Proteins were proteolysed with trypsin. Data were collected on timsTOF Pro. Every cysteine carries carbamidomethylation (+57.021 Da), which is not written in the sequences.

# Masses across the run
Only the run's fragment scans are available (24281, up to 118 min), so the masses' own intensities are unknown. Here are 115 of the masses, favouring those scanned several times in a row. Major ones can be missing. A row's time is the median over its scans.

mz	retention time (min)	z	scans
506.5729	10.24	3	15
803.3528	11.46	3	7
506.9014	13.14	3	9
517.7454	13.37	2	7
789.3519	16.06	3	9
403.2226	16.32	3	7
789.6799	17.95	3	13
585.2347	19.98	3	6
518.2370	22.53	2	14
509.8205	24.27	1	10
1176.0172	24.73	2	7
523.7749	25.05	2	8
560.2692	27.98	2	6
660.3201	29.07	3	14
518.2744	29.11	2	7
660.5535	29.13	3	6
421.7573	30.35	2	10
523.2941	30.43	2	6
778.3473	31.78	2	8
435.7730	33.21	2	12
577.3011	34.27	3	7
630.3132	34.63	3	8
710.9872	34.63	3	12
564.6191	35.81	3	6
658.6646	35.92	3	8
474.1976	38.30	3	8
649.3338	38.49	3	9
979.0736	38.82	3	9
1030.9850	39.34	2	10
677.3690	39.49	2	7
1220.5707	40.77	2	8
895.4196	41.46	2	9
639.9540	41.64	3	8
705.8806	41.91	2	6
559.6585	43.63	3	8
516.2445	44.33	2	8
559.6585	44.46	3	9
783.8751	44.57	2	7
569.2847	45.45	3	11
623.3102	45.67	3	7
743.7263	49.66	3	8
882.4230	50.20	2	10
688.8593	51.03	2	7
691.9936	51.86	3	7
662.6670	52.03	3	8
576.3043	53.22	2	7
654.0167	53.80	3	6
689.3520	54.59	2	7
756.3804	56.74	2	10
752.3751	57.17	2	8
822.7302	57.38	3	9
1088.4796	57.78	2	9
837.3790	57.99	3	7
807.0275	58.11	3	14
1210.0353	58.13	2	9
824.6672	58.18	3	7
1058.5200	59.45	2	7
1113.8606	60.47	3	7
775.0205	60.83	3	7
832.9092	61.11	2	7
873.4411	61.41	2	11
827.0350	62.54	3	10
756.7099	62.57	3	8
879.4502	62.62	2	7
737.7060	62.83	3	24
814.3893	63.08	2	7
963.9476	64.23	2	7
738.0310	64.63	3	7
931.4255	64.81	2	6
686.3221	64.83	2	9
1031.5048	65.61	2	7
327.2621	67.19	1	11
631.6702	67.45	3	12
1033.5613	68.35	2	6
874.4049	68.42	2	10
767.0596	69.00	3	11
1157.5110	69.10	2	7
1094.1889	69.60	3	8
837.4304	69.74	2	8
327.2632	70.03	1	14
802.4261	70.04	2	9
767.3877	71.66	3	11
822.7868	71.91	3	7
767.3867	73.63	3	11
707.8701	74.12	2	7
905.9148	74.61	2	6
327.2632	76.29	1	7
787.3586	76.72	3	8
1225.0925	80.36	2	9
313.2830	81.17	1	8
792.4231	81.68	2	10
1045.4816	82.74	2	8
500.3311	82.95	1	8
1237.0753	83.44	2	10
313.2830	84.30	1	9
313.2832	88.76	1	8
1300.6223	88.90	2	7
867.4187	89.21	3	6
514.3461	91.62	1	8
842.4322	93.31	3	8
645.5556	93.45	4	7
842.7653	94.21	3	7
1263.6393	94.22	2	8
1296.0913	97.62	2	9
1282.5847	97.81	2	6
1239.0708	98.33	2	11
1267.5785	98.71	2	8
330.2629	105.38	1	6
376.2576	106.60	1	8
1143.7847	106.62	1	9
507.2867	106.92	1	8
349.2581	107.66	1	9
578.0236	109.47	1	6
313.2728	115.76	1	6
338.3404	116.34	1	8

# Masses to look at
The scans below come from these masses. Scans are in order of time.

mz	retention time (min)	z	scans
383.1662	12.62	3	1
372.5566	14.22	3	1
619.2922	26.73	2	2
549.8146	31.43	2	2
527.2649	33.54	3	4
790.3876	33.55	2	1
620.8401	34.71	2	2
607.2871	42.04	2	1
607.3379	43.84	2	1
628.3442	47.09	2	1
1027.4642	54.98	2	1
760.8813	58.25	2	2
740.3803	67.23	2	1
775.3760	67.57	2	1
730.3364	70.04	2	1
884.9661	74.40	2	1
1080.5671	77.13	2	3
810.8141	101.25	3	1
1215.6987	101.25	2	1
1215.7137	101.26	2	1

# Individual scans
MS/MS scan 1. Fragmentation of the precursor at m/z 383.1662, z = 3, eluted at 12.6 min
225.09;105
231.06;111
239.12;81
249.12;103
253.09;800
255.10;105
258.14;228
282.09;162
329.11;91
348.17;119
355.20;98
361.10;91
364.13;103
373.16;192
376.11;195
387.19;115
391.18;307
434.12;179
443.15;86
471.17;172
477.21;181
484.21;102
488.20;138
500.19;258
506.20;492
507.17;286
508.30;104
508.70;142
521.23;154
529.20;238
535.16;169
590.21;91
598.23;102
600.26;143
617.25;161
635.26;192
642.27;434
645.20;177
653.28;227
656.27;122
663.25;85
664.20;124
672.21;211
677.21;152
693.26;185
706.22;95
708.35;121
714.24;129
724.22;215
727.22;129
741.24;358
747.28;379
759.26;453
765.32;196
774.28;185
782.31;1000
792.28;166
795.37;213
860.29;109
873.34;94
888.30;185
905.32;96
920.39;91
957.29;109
Fragment matches: {"y6": 782.31, "y4": 506.20, "y3": 391.18, "internal-EFDD": 507.17, "internal-DHEF": 529.20, "y2-18": 258.14, "y5": 653.28, "y5-18": 635.26, "b4-18": 477.21, "y8-18^2": 508.70, "y4-18": 488.20, "b3-18": 348.17}
Best match: IDHEFDDEK
Confidence: 0.95

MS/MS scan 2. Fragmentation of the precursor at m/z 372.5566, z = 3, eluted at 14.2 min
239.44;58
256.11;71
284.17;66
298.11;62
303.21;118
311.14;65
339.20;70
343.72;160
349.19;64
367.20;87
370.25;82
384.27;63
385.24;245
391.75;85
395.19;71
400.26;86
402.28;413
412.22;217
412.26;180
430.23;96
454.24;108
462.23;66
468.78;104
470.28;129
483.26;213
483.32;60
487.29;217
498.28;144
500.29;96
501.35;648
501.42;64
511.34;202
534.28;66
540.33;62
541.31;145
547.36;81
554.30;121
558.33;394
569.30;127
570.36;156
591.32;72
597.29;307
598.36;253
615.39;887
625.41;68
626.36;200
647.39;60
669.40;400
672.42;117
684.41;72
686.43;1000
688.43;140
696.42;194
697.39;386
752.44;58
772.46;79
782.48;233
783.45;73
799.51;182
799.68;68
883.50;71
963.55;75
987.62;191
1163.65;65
Fragment matches: {"y6": 686.43, "y5": 615.39, "y4": 501.35, "y3": 402.28, "y6-17": 669.40, "b6-18": 597.29, "y5-17": 598.36, "y7-17": 782.48, "b4-18": 412.22, "b5-18": 483.26, "y7": 799.51, "y6^2": 343.72, "y2": 303.21, "b4": 430.23, "y7^2": 400.26, "y7-17^2": 391.75, "y3-18": 384.27}
Best match: QSTIANVVRK
Confidence: 0.99

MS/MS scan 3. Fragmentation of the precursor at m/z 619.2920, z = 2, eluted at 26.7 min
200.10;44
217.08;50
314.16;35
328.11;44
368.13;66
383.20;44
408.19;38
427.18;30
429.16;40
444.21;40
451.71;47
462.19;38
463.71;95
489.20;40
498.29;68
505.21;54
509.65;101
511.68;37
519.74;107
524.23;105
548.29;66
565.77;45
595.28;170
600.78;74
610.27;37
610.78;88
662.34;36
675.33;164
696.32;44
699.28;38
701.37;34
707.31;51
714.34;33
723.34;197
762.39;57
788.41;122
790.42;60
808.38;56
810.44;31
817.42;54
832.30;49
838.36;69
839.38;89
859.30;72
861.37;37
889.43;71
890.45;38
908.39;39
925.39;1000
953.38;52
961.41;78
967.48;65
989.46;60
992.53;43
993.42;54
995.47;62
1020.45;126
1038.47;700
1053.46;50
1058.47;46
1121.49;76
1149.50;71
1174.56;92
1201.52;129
Fragment matches: {"y8": 925.39, "y9": 1038.47, "y6": 723.34, "y5": 595.28, "y9-18": 1020.45, "y9^2": 519.74, "y4": 524.23, "prec-17^2": 610.78, "y10-17": 1149.50, "y7": 838.36, "b2": 200.10, "b7-18": 696.32, "internal-QADF": 462.19, "prec-18^2": 610.27, "b7": 714.34}
Best match: AQISDQADFSR
Confidence: 0.99

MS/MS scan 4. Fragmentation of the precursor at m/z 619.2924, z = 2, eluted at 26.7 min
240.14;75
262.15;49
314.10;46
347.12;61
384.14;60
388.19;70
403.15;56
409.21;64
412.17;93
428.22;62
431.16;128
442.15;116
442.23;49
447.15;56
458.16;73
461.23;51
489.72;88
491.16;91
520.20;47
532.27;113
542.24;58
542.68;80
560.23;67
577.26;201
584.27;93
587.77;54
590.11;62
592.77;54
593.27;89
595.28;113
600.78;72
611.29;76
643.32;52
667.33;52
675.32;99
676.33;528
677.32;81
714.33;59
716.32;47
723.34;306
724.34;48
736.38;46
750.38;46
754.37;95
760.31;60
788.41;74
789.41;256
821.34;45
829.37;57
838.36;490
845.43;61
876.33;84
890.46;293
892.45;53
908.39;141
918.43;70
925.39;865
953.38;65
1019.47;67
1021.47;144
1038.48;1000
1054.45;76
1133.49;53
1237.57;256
The same precursor as scan 3 and at about the same time. The peaks in common include scan 3's b7, y5, y6, y7, y8 and y9.
Fragment matches: {"y9": 1038.48, "y8": 925.39, "y7": 838.36, "y6": 723.34, "prec": 1237.57, "y5-18": 577.26, "y9-17": 1021.47, "y8-17": 908.39, "y5": 595.28, "y3": 409.21, "b7": 714.33, "b8": 829.37, "y2": 262.15, "y7-17": 821.34}
Best match: AQISDQADFSR
Confidence: 0.99

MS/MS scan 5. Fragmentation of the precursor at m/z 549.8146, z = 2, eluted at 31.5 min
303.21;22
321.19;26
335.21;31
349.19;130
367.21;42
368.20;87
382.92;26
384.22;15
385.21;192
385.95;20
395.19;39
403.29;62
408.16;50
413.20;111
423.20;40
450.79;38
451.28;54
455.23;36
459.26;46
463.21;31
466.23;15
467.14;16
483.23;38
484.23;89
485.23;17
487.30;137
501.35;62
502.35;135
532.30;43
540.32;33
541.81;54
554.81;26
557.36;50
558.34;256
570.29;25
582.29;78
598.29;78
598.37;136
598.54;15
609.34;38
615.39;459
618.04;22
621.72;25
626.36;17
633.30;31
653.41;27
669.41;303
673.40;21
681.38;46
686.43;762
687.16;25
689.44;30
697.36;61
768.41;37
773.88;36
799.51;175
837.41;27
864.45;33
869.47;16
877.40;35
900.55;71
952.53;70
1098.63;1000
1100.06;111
Relative to scan 2, the neutral mass is about 17.03 Da lighter. The peaks in common include scan 2's y2, y4, y5, y6 and y7. Moved by the same mass: that scan's b4 to 413.20.
Fragment matches: {"prec": 1098.63, "y6": 686.43, "y5": 615.39, "y6-17": 669.41, "y7": 799.51, "y5-17": 598.37, "b4": 413.20, "b5": 484.23, "b6": 598.29, "y8": 900.55, "b9": 952.53, "y4": 501.35, "b7": 697.36, "b4-18": 395.19, "y8^2": 450.79, "y6-17^2": 335.21, "a6": 570.29, "y2": 303.21, "internal-ANVV": 384.22, "b5-18": 466.23}
Best match: [Gln->pyro-Glu]-QSTIANVVRK
Confidence: 0.99

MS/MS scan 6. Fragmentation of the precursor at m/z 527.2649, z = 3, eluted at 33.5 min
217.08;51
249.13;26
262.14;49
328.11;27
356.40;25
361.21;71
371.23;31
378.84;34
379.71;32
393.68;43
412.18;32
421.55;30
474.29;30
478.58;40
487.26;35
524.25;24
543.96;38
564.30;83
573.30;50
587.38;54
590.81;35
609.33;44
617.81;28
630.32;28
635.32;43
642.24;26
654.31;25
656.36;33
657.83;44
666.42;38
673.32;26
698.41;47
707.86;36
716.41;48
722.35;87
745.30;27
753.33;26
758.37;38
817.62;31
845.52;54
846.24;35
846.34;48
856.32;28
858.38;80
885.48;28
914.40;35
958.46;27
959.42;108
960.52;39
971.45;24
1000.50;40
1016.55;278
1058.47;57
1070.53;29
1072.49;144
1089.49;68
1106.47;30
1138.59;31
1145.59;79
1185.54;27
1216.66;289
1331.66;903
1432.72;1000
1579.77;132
Fragment matches: {"y13": 1432.72, "y12": 1331.66, "y11": 1216.66, "y9": 1016.55, "prec": 1579.77, "y10-18^2": 564.30, "y10": 1145.59, "y3": 361.21, "b10-17": 1089.49, "y5": 587.38, "y10^2": 573.30, "y2": 262.14, "b8-18": 846.34, "y6": 716.41, "y6-18": 698.41, "y12-17^2": 657.83, "y13-18^2": 707.86, "internal-KEI": 371.23, "b10": 1106.47, "y4": 474.29}
Best match: FTDAEGDKEIIVDK
Confidence: 0.99

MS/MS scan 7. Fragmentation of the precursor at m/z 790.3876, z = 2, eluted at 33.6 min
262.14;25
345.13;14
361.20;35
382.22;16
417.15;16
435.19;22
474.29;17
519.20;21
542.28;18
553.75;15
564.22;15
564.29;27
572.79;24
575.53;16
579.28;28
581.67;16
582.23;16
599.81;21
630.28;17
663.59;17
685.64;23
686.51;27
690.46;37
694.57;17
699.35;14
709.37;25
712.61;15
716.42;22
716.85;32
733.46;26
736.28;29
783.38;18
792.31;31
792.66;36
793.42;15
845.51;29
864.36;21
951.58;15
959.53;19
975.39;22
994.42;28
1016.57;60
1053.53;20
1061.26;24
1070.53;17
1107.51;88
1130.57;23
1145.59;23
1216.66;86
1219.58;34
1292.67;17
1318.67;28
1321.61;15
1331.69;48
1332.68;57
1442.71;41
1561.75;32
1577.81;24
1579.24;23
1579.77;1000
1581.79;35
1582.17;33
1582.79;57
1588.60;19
The same neutral mass as scan 6, in a different charge state and at about the same time. Recurring here: scan 6's y2, y3, y4, y6, y9, y10 and y11.
Fragment matches: {"prec": 1579.77, "y11": 1216.66, "y9": 1016.57, "y12": 1331.69, "y3": 361.20, "b11": 1219.58, "y13^2": 716.85, "b7": 736.28, "b12": 1318.67, "y10-18^2": 564.29, "y2": 262.14, "y10": 1145.59, "b4": 435.19, "y6": 716.42, "b9-18": 975.39, "b8": 864.36, "y11-18^2": 599.81, "y8": 959.53, "y4": 474.29, "b10^2": 553.75, "b5": 564.22}
Best match: FTDAEGDKEIIVDK
Confidence: 0.99

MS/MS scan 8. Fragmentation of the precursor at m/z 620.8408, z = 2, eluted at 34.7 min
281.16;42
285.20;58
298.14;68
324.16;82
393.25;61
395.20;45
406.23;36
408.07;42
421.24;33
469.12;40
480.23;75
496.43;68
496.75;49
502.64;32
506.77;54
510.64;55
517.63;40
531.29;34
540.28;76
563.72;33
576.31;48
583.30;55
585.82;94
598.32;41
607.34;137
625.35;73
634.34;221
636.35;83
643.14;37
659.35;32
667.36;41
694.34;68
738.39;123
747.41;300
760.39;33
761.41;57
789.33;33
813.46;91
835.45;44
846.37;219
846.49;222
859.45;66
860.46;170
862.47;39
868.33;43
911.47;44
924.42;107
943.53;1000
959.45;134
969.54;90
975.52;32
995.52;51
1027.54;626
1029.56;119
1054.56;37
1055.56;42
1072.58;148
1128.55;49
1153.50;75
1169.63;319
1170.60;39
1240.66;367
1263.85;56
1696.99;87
Fragment matches: {"y9": 943.53, "y11": 1169.63, "y7": 747.41, "y8": 846.49, "y6": 634.34, "y10": 1072.58, "b6": 607.34, "b3": 298.14, "y11-18^2": 576.31, "b4": 395.20, "b8": 835.45, "y10-17": 1055.56, "y4": 406.23, "b10-18": 975.52}
Best match: APEPVIVEASTK
Confidence: 0.99

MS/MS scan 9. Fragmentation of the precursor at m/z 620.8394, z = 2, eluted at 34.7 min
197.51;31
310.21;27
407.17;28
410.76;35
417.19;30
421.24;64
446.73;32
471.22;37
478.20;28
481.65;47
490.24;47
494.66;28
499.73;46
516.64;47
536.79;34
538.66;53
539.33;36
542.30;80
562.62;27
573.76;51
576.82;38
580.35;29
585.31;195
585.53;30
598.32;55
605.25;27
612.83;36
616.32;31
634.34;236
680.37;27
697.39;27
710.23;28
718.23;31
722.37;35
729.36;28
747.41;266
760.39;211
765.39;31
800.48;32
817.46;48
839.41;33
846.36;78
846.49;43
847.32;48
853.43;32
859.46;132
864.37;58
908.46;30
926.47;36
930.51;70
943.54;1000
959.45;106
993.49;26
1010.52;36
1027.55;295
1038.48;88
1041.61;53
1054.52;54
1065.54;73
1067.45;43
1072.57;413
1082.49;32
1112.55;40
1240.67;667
The same precursor as scan 8 and at about the same time. The peaks in common include scan 8's y6, y7, y8, y9 and y10.
Fragment matches: {"y9": 943.54, "prec": 1240.67, "y10": 1072.57, "y7": 747.41, "y6": 634.34, "y11^2": 585.31, "b8-18": 817.46, "y8": 846.49, "y11-17^2": 576.82, "y10^2": 536.79, "y6-18": 616.32, "internal-PVI": 310.21, "b10": 993.49}
Best match: APEPVIVEASTK
Confidence: 0.99

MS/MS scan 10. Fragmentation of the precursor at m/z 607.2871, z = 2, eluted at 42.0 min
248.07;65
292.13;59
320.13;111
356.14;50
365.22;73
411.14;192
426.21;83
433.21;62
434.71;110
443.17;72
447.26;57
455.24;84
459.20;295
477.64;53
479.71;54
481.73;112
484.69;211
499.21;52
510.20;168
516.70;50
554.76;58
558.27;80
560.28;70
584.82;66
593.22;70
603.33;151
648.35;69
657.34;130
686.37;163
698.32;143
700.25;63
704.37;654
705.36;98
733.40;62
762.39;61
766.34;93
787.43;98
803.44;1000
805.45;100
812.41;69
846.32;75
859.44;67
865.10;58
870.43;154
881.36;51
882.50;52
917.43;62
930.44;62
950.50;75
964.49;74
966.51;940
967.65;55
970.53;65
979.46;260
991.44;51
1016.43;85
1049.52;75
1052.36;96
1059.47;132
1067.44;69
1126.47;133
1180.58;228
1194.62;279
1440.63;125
Fragment matches: {"y7": 803.44, "y8": 966.51, "y6": 704.37, "internal-TLED": 459.20, "b3": 411.14, "b4": 510.20, "y6-18": 686.37, "y5": 603.33, "b5-18": 593.22, "b9": 1067.44, "b2": 248.07, "y9-18^2": 554.76}
Best match: SCYVTLEDVK
Confidence: 0.90

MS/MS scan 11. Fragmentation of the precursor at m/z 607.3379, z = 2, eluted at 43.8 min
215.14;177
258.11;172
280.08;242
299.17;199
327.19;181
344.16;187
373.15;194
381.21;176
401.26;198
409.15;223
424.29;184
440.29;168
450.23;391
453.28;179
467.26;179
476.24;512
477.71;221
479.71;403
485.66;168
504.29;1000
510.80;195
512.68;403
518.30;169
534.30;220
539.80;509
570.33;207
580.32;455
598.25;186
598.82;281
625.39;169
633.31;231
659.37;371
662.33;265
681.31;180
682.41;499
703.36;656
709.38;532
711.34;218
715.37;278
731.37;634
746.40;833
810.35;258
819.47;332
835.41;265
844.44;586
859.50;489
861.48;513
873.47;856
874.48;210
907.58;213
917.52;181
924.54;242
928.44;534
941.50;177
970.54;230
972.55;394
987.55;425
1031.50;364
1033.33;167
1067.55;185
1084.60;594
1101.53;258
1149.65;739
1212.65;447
Fragment matches: none
Best match: no reliable match

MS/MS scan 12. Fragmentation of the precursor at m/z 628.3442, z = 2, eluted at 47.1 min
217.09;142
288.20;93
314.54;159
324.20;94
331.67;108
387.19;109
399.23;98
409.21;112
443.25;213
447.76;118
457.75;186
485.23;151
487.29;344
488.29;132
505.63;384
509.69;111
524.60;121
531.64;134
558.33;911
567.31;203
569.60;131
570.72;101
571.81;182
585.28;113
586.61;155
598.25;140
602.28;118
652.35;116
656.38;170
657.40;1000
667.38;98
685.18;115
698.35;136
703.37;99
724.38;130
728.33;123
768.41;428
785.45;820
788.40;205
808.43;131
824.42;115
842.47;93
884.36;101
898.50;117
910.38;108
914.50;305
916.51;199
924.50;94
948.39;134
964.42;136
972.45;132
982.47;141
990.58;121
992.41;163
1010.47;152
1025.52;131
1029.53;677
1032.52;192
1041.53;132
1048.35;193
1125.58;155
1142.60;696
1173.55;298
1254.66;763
Fragment matches: {"y6": 657.40, "y5": 558.33, "y7": 785.45, "y10": 1142.60, "y9": 1029.53, "y4": 487.29, "y8": 914.50, "y8^2": 457.75, "y10^2": 571.81, "y10-17": 1125.58, "y3-17": 399.23}
Best match: ILDEQVAALQR
Confidence: 0.98

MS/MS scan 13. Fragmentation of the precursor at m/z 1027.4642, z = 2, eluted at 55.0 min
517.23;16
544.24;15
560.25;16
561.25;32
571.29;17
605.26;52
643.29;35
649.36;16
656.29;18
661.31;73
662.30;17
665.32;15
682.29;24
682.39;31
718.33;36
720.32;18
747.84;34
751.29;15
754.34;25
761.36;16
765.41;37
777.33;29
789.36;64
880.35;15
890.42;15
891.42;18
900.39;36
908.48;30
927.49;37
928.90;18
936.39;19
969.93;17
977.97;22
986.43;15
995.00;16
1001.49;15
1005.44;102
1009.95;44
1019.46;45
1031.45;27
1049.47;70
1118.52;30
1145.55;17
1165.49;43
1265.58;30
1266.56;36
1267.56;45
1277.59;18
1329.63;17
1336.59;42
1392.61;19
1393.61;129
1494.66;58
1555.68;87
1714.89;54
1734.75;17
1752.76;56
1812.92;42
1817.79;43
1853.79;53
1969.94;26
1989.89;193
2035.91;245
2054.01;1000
Fragment matches: {"y13": 1393.61, "y9": 1005.44, "b6": 661.31, "b10": 1049.47, "b8": 789.36, "y14": 1494.66, "y16": 1752.76, "y17": 1853.79, "y12": 1336.59, "b7": 718.33, "b6-18": 643.29, "y14^2": 747.84, "y11": 1265.58, "y10": 1118.52, "y7": 777.33, "b10-18": 1031.45, "b13": 1392.61, "b9": 936.39, "b12": 1277.59, "y6": 662.30, "y16-18": 1734.75, "b5": 560.25, "a8": 761.36, "y8": 890.42}
Best match: SLTEETGAM[Oxidation]IDIDDDGTVR
Confidence: 0.99

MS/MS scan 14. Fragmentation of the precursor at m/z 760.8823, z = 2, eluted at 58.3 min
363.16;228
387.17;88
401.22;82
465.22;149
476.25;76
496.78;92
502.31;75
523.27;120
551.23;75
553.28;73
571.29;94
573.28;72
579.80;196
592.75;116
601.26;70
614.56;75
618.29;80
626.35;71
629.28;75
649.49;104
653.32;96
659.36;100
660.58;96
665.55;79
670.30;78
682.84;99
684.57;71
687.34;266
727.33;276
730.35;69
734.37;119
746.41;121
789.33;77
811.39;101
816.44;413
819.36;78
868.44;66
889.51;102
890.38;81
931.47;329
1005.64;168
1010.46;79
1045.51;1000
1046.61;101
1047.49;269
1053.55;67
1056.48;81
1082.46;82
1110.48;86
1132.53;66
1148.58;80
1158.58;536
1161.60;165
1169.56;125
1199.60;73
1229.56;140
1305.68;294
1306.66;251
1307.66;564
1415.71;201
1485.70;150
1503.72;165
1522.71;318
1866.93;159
Fragment matches: {"y9": 1045.51, "y10": 1158.58, "y7": 816.44, "y8": 931.47, "y11": 1305.68, "b3": 363.16, "y12-18": 1415.71, "y10^2": 579.80, "y9^2": 523.27, "y11^2": 653.32, "y10-17^2": 571.29, "b4": 476.25, "y4": 502.31, "b5-17": 573.28, "b10": 1132.53}
Best match: SQFLNDANELEIK
Confidence: 0.99

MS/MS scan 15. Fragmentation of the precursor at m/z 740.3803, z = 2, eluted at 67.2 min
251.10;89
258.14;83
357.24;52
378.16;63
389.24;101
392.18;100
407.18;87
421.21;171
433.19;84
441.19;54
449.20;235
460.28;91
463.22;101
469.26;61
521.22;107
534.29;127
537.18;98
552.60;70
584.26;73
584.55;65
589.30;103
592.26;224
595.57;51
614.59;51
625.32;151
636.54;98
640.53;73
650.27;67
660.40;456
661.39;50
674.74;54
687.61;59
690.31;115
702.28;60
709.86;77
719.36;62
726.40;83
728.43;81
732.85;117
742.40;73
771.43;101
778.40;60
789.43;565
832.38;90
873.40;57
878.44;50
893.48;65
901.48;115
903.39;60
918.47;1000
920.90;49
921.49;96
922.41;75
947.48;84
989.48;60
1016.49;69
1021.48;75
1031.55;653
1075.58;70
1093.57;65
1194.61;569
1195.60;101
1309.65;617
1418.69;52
Fragment matches: {"y8": 918.47, "y9": 1031.55, "y11": 1309.65, "y10": 1194.61, "y7": 789.43, "y6": 660.40, "b4": 449.20, "a4": 421.21, "internal-DYLE": 521.22, "y10-17^2": 589.30, "y7-18": 771.43, "y3": 389.24, "internal-DYL": 392.18, "y4": 460.28, "a3": 258.14, "internal-VDY": 378.16}
Best match: AVDYLEESLALEK
Confidence: 0.99

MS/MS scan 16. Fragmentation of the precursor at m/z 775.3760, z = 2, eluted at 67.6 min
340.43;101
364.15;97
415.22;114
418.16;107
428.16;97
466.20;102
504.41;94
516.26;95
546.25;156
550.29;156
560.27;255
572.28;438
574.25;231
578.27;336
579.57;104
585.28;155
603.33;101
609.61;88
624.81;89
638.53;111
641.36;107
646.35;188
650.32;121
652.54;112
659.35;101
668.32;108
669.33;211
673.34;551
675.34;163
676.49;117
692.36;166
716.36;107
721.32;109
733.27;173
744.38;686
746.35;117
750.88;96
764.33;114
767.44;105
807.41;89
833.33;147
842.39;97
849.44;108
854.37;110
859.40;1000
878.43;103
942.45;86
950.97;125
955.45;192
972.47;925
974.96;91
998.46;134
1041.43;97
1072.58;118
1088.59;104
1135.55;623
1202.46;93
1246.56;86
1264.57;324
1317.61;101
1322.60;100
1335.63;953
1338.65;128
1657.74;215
Fragment matches: {"y7": 859.40, "y11": 1335.63, "y8": 972.47, "y6": 744.38, "y9": 1135.55, "y5": 673.34, "y4": 572.28, "b5": 578.27, "b5-18": 560.27, "y8-17": 955.45, "a5": 550.29, "b4": 415.22, "y11^2": 668.32, "y11-18": 1317.61, "internal-AEY": 364.15, "y10-18": 1246.56}
Best match: TIAEYLDATPNWR
Confidence: 0.99

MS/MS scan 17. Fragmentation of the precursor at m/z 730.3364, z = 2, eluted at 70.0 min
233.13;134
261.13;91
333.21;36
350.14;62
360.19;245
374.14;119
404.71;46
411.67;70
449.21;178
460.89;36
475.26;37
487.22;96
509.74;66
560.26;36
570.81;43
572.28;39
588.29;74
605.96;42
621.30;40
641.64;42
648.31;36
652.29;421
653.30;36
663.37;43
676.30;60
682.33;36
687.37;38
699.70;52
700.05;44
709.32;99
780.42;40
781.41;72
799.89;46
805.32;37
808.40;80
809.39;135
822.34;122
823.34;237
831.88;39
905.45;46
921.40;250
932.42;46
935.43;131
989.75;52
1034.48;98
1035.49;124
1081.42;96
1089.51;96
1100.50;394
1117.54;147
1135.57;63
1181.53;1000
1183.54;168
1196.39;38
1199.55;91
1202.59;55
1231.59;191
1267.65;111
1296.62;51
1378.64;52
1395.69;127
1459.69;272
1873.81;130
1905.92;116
Fragment matches: {"b10": 1181.53, "y5": 652.29, "y9": 1100.50, "prec": 1459.69, "b3": 360.19, "internal-VPDH": 449.21, "b10-64": 1117.54, "a2": 233.13, "b9 13C": 1035.49, "internal-PEM[Oxidation]": 374.14, "b6": 709.32, "b9": 1034.48, "internal-PEM[Oxidation]I": 487.22, "b2": 261.13, "y10": 1199.55, "b7": 808.40, "y10-64": 1135.57, "b7^2": 404.71, "b8": 905.45, "b5": 572.28, "y6-64": 687.37}
Best match: M[Oxidation]IVPDHVPEM[Oxidation]IF
Confidence: 0.90

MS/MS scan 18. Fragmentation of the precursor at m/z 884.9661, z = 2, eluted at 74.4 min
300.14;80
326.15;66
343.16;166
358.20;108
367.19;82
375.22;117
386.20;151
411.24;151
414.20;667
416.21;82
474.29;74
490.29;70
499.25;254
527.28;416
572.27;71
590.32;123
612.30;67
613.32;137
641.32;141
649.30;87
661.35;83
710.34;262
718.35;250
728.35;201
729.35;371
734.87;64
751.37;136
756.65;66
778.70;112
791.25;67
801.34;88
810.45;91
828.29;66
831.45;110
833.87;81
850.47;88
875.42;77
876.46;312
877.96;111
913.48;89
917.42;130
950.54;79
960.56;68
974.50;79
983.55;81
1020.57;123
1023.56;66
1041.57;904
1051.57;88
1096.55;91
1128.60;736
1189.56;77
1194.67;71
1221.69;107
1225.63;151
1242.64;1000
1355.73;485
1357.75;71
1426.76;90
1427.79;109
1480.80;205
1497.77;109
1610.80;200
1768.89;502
Fragment matches: {"y11": 1242.64, "y9": 1041.57, "y10": 1128.60, "b5": 414.20, "y12": 1355.73, "b6": 527.28, "prec-17^2": 876.46, "b8-18": 710.34, "y6": 718.35, "y14-17": 1480.80, "b8": 728.35, "b4": 343.16, "a5": 386.20, "y11-17": 1225.63, "b7": 641.32, "y11-17^2": 613.32, "y3": 375.22, "y7": 831.45, "y14": 1497.77, "y3-17": 358.20, "y13": 1426.76, "b11": 1051.57, "y4": 474.29, "y9-18": 1023.56}
Best match: AAEAAINSPLLEDVDLK
Confidence: 0.99

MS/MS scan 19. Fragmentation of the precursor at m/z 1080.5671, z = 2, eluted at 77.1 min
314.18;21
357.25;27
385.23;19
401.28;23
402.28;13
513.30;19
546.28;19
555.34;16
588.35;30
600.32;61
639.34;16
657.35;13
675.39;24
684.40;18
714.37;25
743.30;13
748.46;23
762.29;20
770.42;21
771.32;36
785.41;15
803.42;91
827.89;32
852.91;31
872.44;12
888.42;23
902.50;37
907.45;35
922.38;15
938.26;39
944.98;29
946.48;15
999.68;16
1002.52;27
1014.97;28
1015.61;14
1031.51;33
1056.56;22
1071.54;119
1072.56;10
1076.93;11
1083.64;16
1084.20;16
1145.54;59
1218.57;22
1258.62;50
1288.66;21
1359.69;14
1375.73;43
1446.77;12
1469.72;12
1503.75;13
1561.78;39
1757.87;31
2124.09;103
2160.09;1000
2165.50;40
Fragment matches: {"prec": 2160.09, "prec-18^2": 1071.54, "y7": 803.42, "b7": 600.32, "b14": 1145.54, "b15": 1258.62, "y13": 1375.73, "y8": 902.50, "y19-18": 1757.87, "y18^2": 852.91, "y20^2": 944.98, "b9": 714.37, "y19^2": 888.42, "y3": 401.28, "y12": 1288.66, "b6": 513.30, "b8-18": 639.34, "b10": 785.41, "y15": 1503.75, "b8": 657.35, "b11": 872.44}
Best match: TGLIAGSGGASSADIVESADILR
Confidence: 0.99

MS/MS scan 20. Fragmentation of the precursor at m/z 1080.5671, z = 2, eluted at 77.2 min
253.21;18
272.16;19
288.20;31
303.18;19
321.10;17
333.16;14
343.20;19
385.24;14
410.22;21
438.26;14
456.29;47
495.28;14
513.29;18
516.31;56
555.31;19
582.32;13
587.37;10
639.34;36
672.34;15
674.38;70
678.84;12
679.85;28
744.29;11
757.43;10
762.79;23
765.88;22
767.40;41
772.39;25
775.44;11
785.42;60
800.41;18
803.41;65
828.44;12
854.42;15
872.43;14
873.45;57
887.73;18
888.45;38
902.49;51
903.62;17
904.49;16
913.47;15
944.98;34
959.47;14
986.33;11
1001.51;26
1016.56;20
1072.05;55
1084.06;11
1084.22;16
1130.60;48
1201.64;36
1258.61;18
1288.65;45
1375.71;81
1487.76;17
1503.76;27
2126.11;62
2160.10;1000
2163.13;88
The same precursor as scan 19 and at about the same time. The peaks in common include that scan's b6, b10, b15, y8, y12, y13, y15 and y20^2.
Fragment matches: {"prec": 2160.10, "y13": 1375.71, "y6": 674.38, "b10": 785.42, "y4": 516.31, "prec-17^2": 1072.05, "y8": 902.49, "y10": 1130.60, "b5": 456.29, "y12": 1288.65, "b10-18": 767.40, "y19^2": 888.45, "b8-18": 639.34, "y11": 1201.64, "y20^2": 944.98, "y2": 288.20, "y13-17^2": 679.85, "y15": 1503.76, "y21^2": 1001.51, "y16-17^2": 772.39, "b3": 272.16, "b6": 513.29, "b15": 1258.61, "b4": 385.24, "b12": 959.47, "b7-18": 582.32}
Best match: TGLIAGSGGASSADIVESADILR
Confidence: 0.99

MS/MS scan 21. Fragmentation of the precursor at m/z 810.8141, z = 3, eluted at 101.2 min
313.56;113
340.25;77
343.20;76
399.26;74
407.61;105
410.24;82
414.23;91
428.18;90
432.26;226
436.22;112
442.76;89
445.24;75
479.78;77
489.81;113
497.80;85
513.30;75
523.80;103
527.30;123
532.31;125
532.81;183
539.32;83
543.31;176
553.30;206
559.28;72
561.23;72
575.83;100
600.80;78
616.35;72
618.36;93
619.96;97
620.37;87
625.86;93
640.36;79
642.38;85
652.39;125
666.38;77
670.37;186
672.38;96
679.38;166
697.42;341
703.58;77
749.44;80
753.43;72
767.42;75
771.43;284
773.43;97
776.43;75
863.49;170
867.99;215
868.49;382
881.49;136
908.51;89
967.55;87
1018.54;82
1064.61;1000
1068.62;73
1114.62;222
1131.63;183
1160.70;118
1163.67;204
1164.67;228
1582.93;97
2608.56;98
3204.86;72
Fragment matches: {"y9": 1064.61, "y7": 868.49, "b7": 697.42, "y10 13C": 1164.67, "y10": 1163.67, "y9^2": 532.81, "b9-18": 863.49, "b9": 881.49, "b5": 527.30, "y9-18^2": 523.80, "internal-QTLA": 414.23, "y8": 967.55, "y5": 620.37, "y12-18^2": 666.38, "b3": 343.20, "internal-PVTF": 445.24, "y6": 767.42, "internal-PVTFN": 559.28}
Best match: LQTLAGLPSISSVVPVTFNLVFK
Confidence: 0.90

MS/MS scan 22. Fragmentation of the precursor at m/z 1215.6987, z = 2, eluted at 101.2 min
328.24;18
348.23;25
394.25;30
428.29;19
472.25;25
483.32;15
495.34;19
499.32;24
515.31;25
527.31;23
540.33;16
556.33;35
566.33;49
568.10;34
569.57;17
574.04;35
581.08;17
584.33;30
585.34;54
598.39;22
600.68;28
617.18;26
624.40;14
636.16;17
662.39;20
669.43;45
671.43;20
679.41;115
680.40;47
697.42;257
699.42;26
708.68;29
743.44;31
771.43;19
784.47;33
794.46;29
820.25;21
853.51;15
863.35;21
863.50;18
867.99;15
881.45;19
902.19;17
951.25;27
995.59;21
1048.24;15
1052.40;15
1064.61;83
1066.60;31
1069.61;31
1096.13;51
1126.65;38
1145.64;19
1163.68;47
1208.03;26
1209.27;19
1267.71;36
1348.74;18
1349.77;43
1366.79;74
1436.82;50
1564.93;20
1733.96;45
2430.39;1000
Same neutral mass as scan 21, in a different charge state and at about the same time. The peaks in common include that scan's b5, b7, y9 and y10.
Fragment matches: {"prec": 2430.39, "b7": 697.42, "b7-18": 679.41, "y9": 1064.61, "b14": 1366.79, "y13": 1436.82, "b6-18": 566.33, "y10": 1163.68, "b7-17": 680.40, "a7": 669.43, "y16": 1733.96, "y12": 1349.77, "b13": 1267.71, "b6": 584.33, "b8": 794.46, "a5": 499.32, "b5": 527.31, "y10-18": 1145.64, "b9-18": 863.50}
Best match: LQTLAGLPSISSVVPVTFNLVFK
Confidence: 0.90

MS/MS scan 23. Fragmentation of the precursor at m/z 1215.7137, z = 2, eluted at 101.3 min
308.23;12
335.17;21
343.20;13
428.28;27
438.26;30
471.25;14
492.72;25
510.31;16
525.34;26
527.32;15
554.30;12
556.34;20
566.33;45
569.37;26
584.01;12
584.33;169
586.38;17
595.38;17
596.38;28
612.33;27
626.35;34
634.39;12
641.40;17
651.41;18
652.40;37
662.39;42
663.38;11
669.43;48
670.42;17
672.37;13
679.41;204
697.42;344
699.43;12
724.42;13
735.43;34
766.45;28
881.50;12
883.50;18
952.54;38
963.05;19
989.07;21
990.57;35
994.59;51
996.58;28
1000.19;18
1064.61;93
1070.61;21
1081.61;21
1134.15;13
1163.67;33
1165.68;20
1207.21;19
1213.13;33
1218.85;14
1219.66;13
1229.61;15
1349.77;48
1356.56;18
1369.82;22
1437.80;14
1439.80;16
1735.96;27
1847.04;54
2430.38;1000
The same neutral mass as scan 21, in a different charge state and at about the same time. The peaks in common include that scan's b3, b5, b7, b9, y9 and y10.
Fragment matches: {"prec": 2430.38, "b7": 697.42, "b7-18": 679.41, "b6": 584.33, "y9": 1064.61, "y17": 1847.04, "b10": 994.59, "a7": 669.43, "y12": 1349.77, "b6-18": 566.33, "y18^2": 952.54, "y10": 1163.67, "b4-18": 438.26, "y14-18^2": 766.45, "b11": 1081.61, "b5": 527.32, "b3": 343.20, "b9": 881.50}
Best match: LQTLAGLPSISSVVPVTFNLVFK
Confidence: 0.90

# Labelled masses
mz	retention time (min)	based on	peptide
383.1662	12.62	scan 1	IDHEFDDEK
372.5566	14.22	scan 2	QSTIANVVRK
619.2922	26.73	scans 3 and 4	AQISDQADFSR
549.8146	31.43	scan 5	[Gln->pyro-Glu]-QSTIANVVRK
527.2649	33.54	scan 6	FTDAEGDKEIIVDK
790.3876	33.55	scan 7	FTDAEGDKEIIVDK
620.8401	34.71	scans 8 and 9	APEPVIVEASTK
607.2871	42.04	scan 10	SCYVTLEDVK
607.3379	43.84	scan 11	no label
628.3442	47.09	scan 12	ILDEQVAALQR
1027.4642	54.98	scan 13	SLTEETGAM[Oxidation]IDIDDDGTVR
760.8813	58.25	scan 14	SQFLNDANELEIK
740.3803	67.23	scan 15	AVDYLEESLALEK
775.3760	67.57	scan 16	TIAEYLDATPNWR
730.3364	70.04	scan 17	M[Oxidation]IVPDHVPEM[Oxidation]IF
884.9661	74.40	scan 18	AAEAAINSPLLEDVDLK
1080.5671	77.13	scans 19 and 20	TGLIAGSGGASSADIVESADILR
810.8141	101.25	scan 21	LQTLAGLPSISSVVPVTFNLVFK
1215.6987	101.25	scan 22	LQTLAGLPSISSVVPVTFNLVFK
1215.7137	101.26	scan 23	LQTLAGLPSISSVVPVTFNLVFK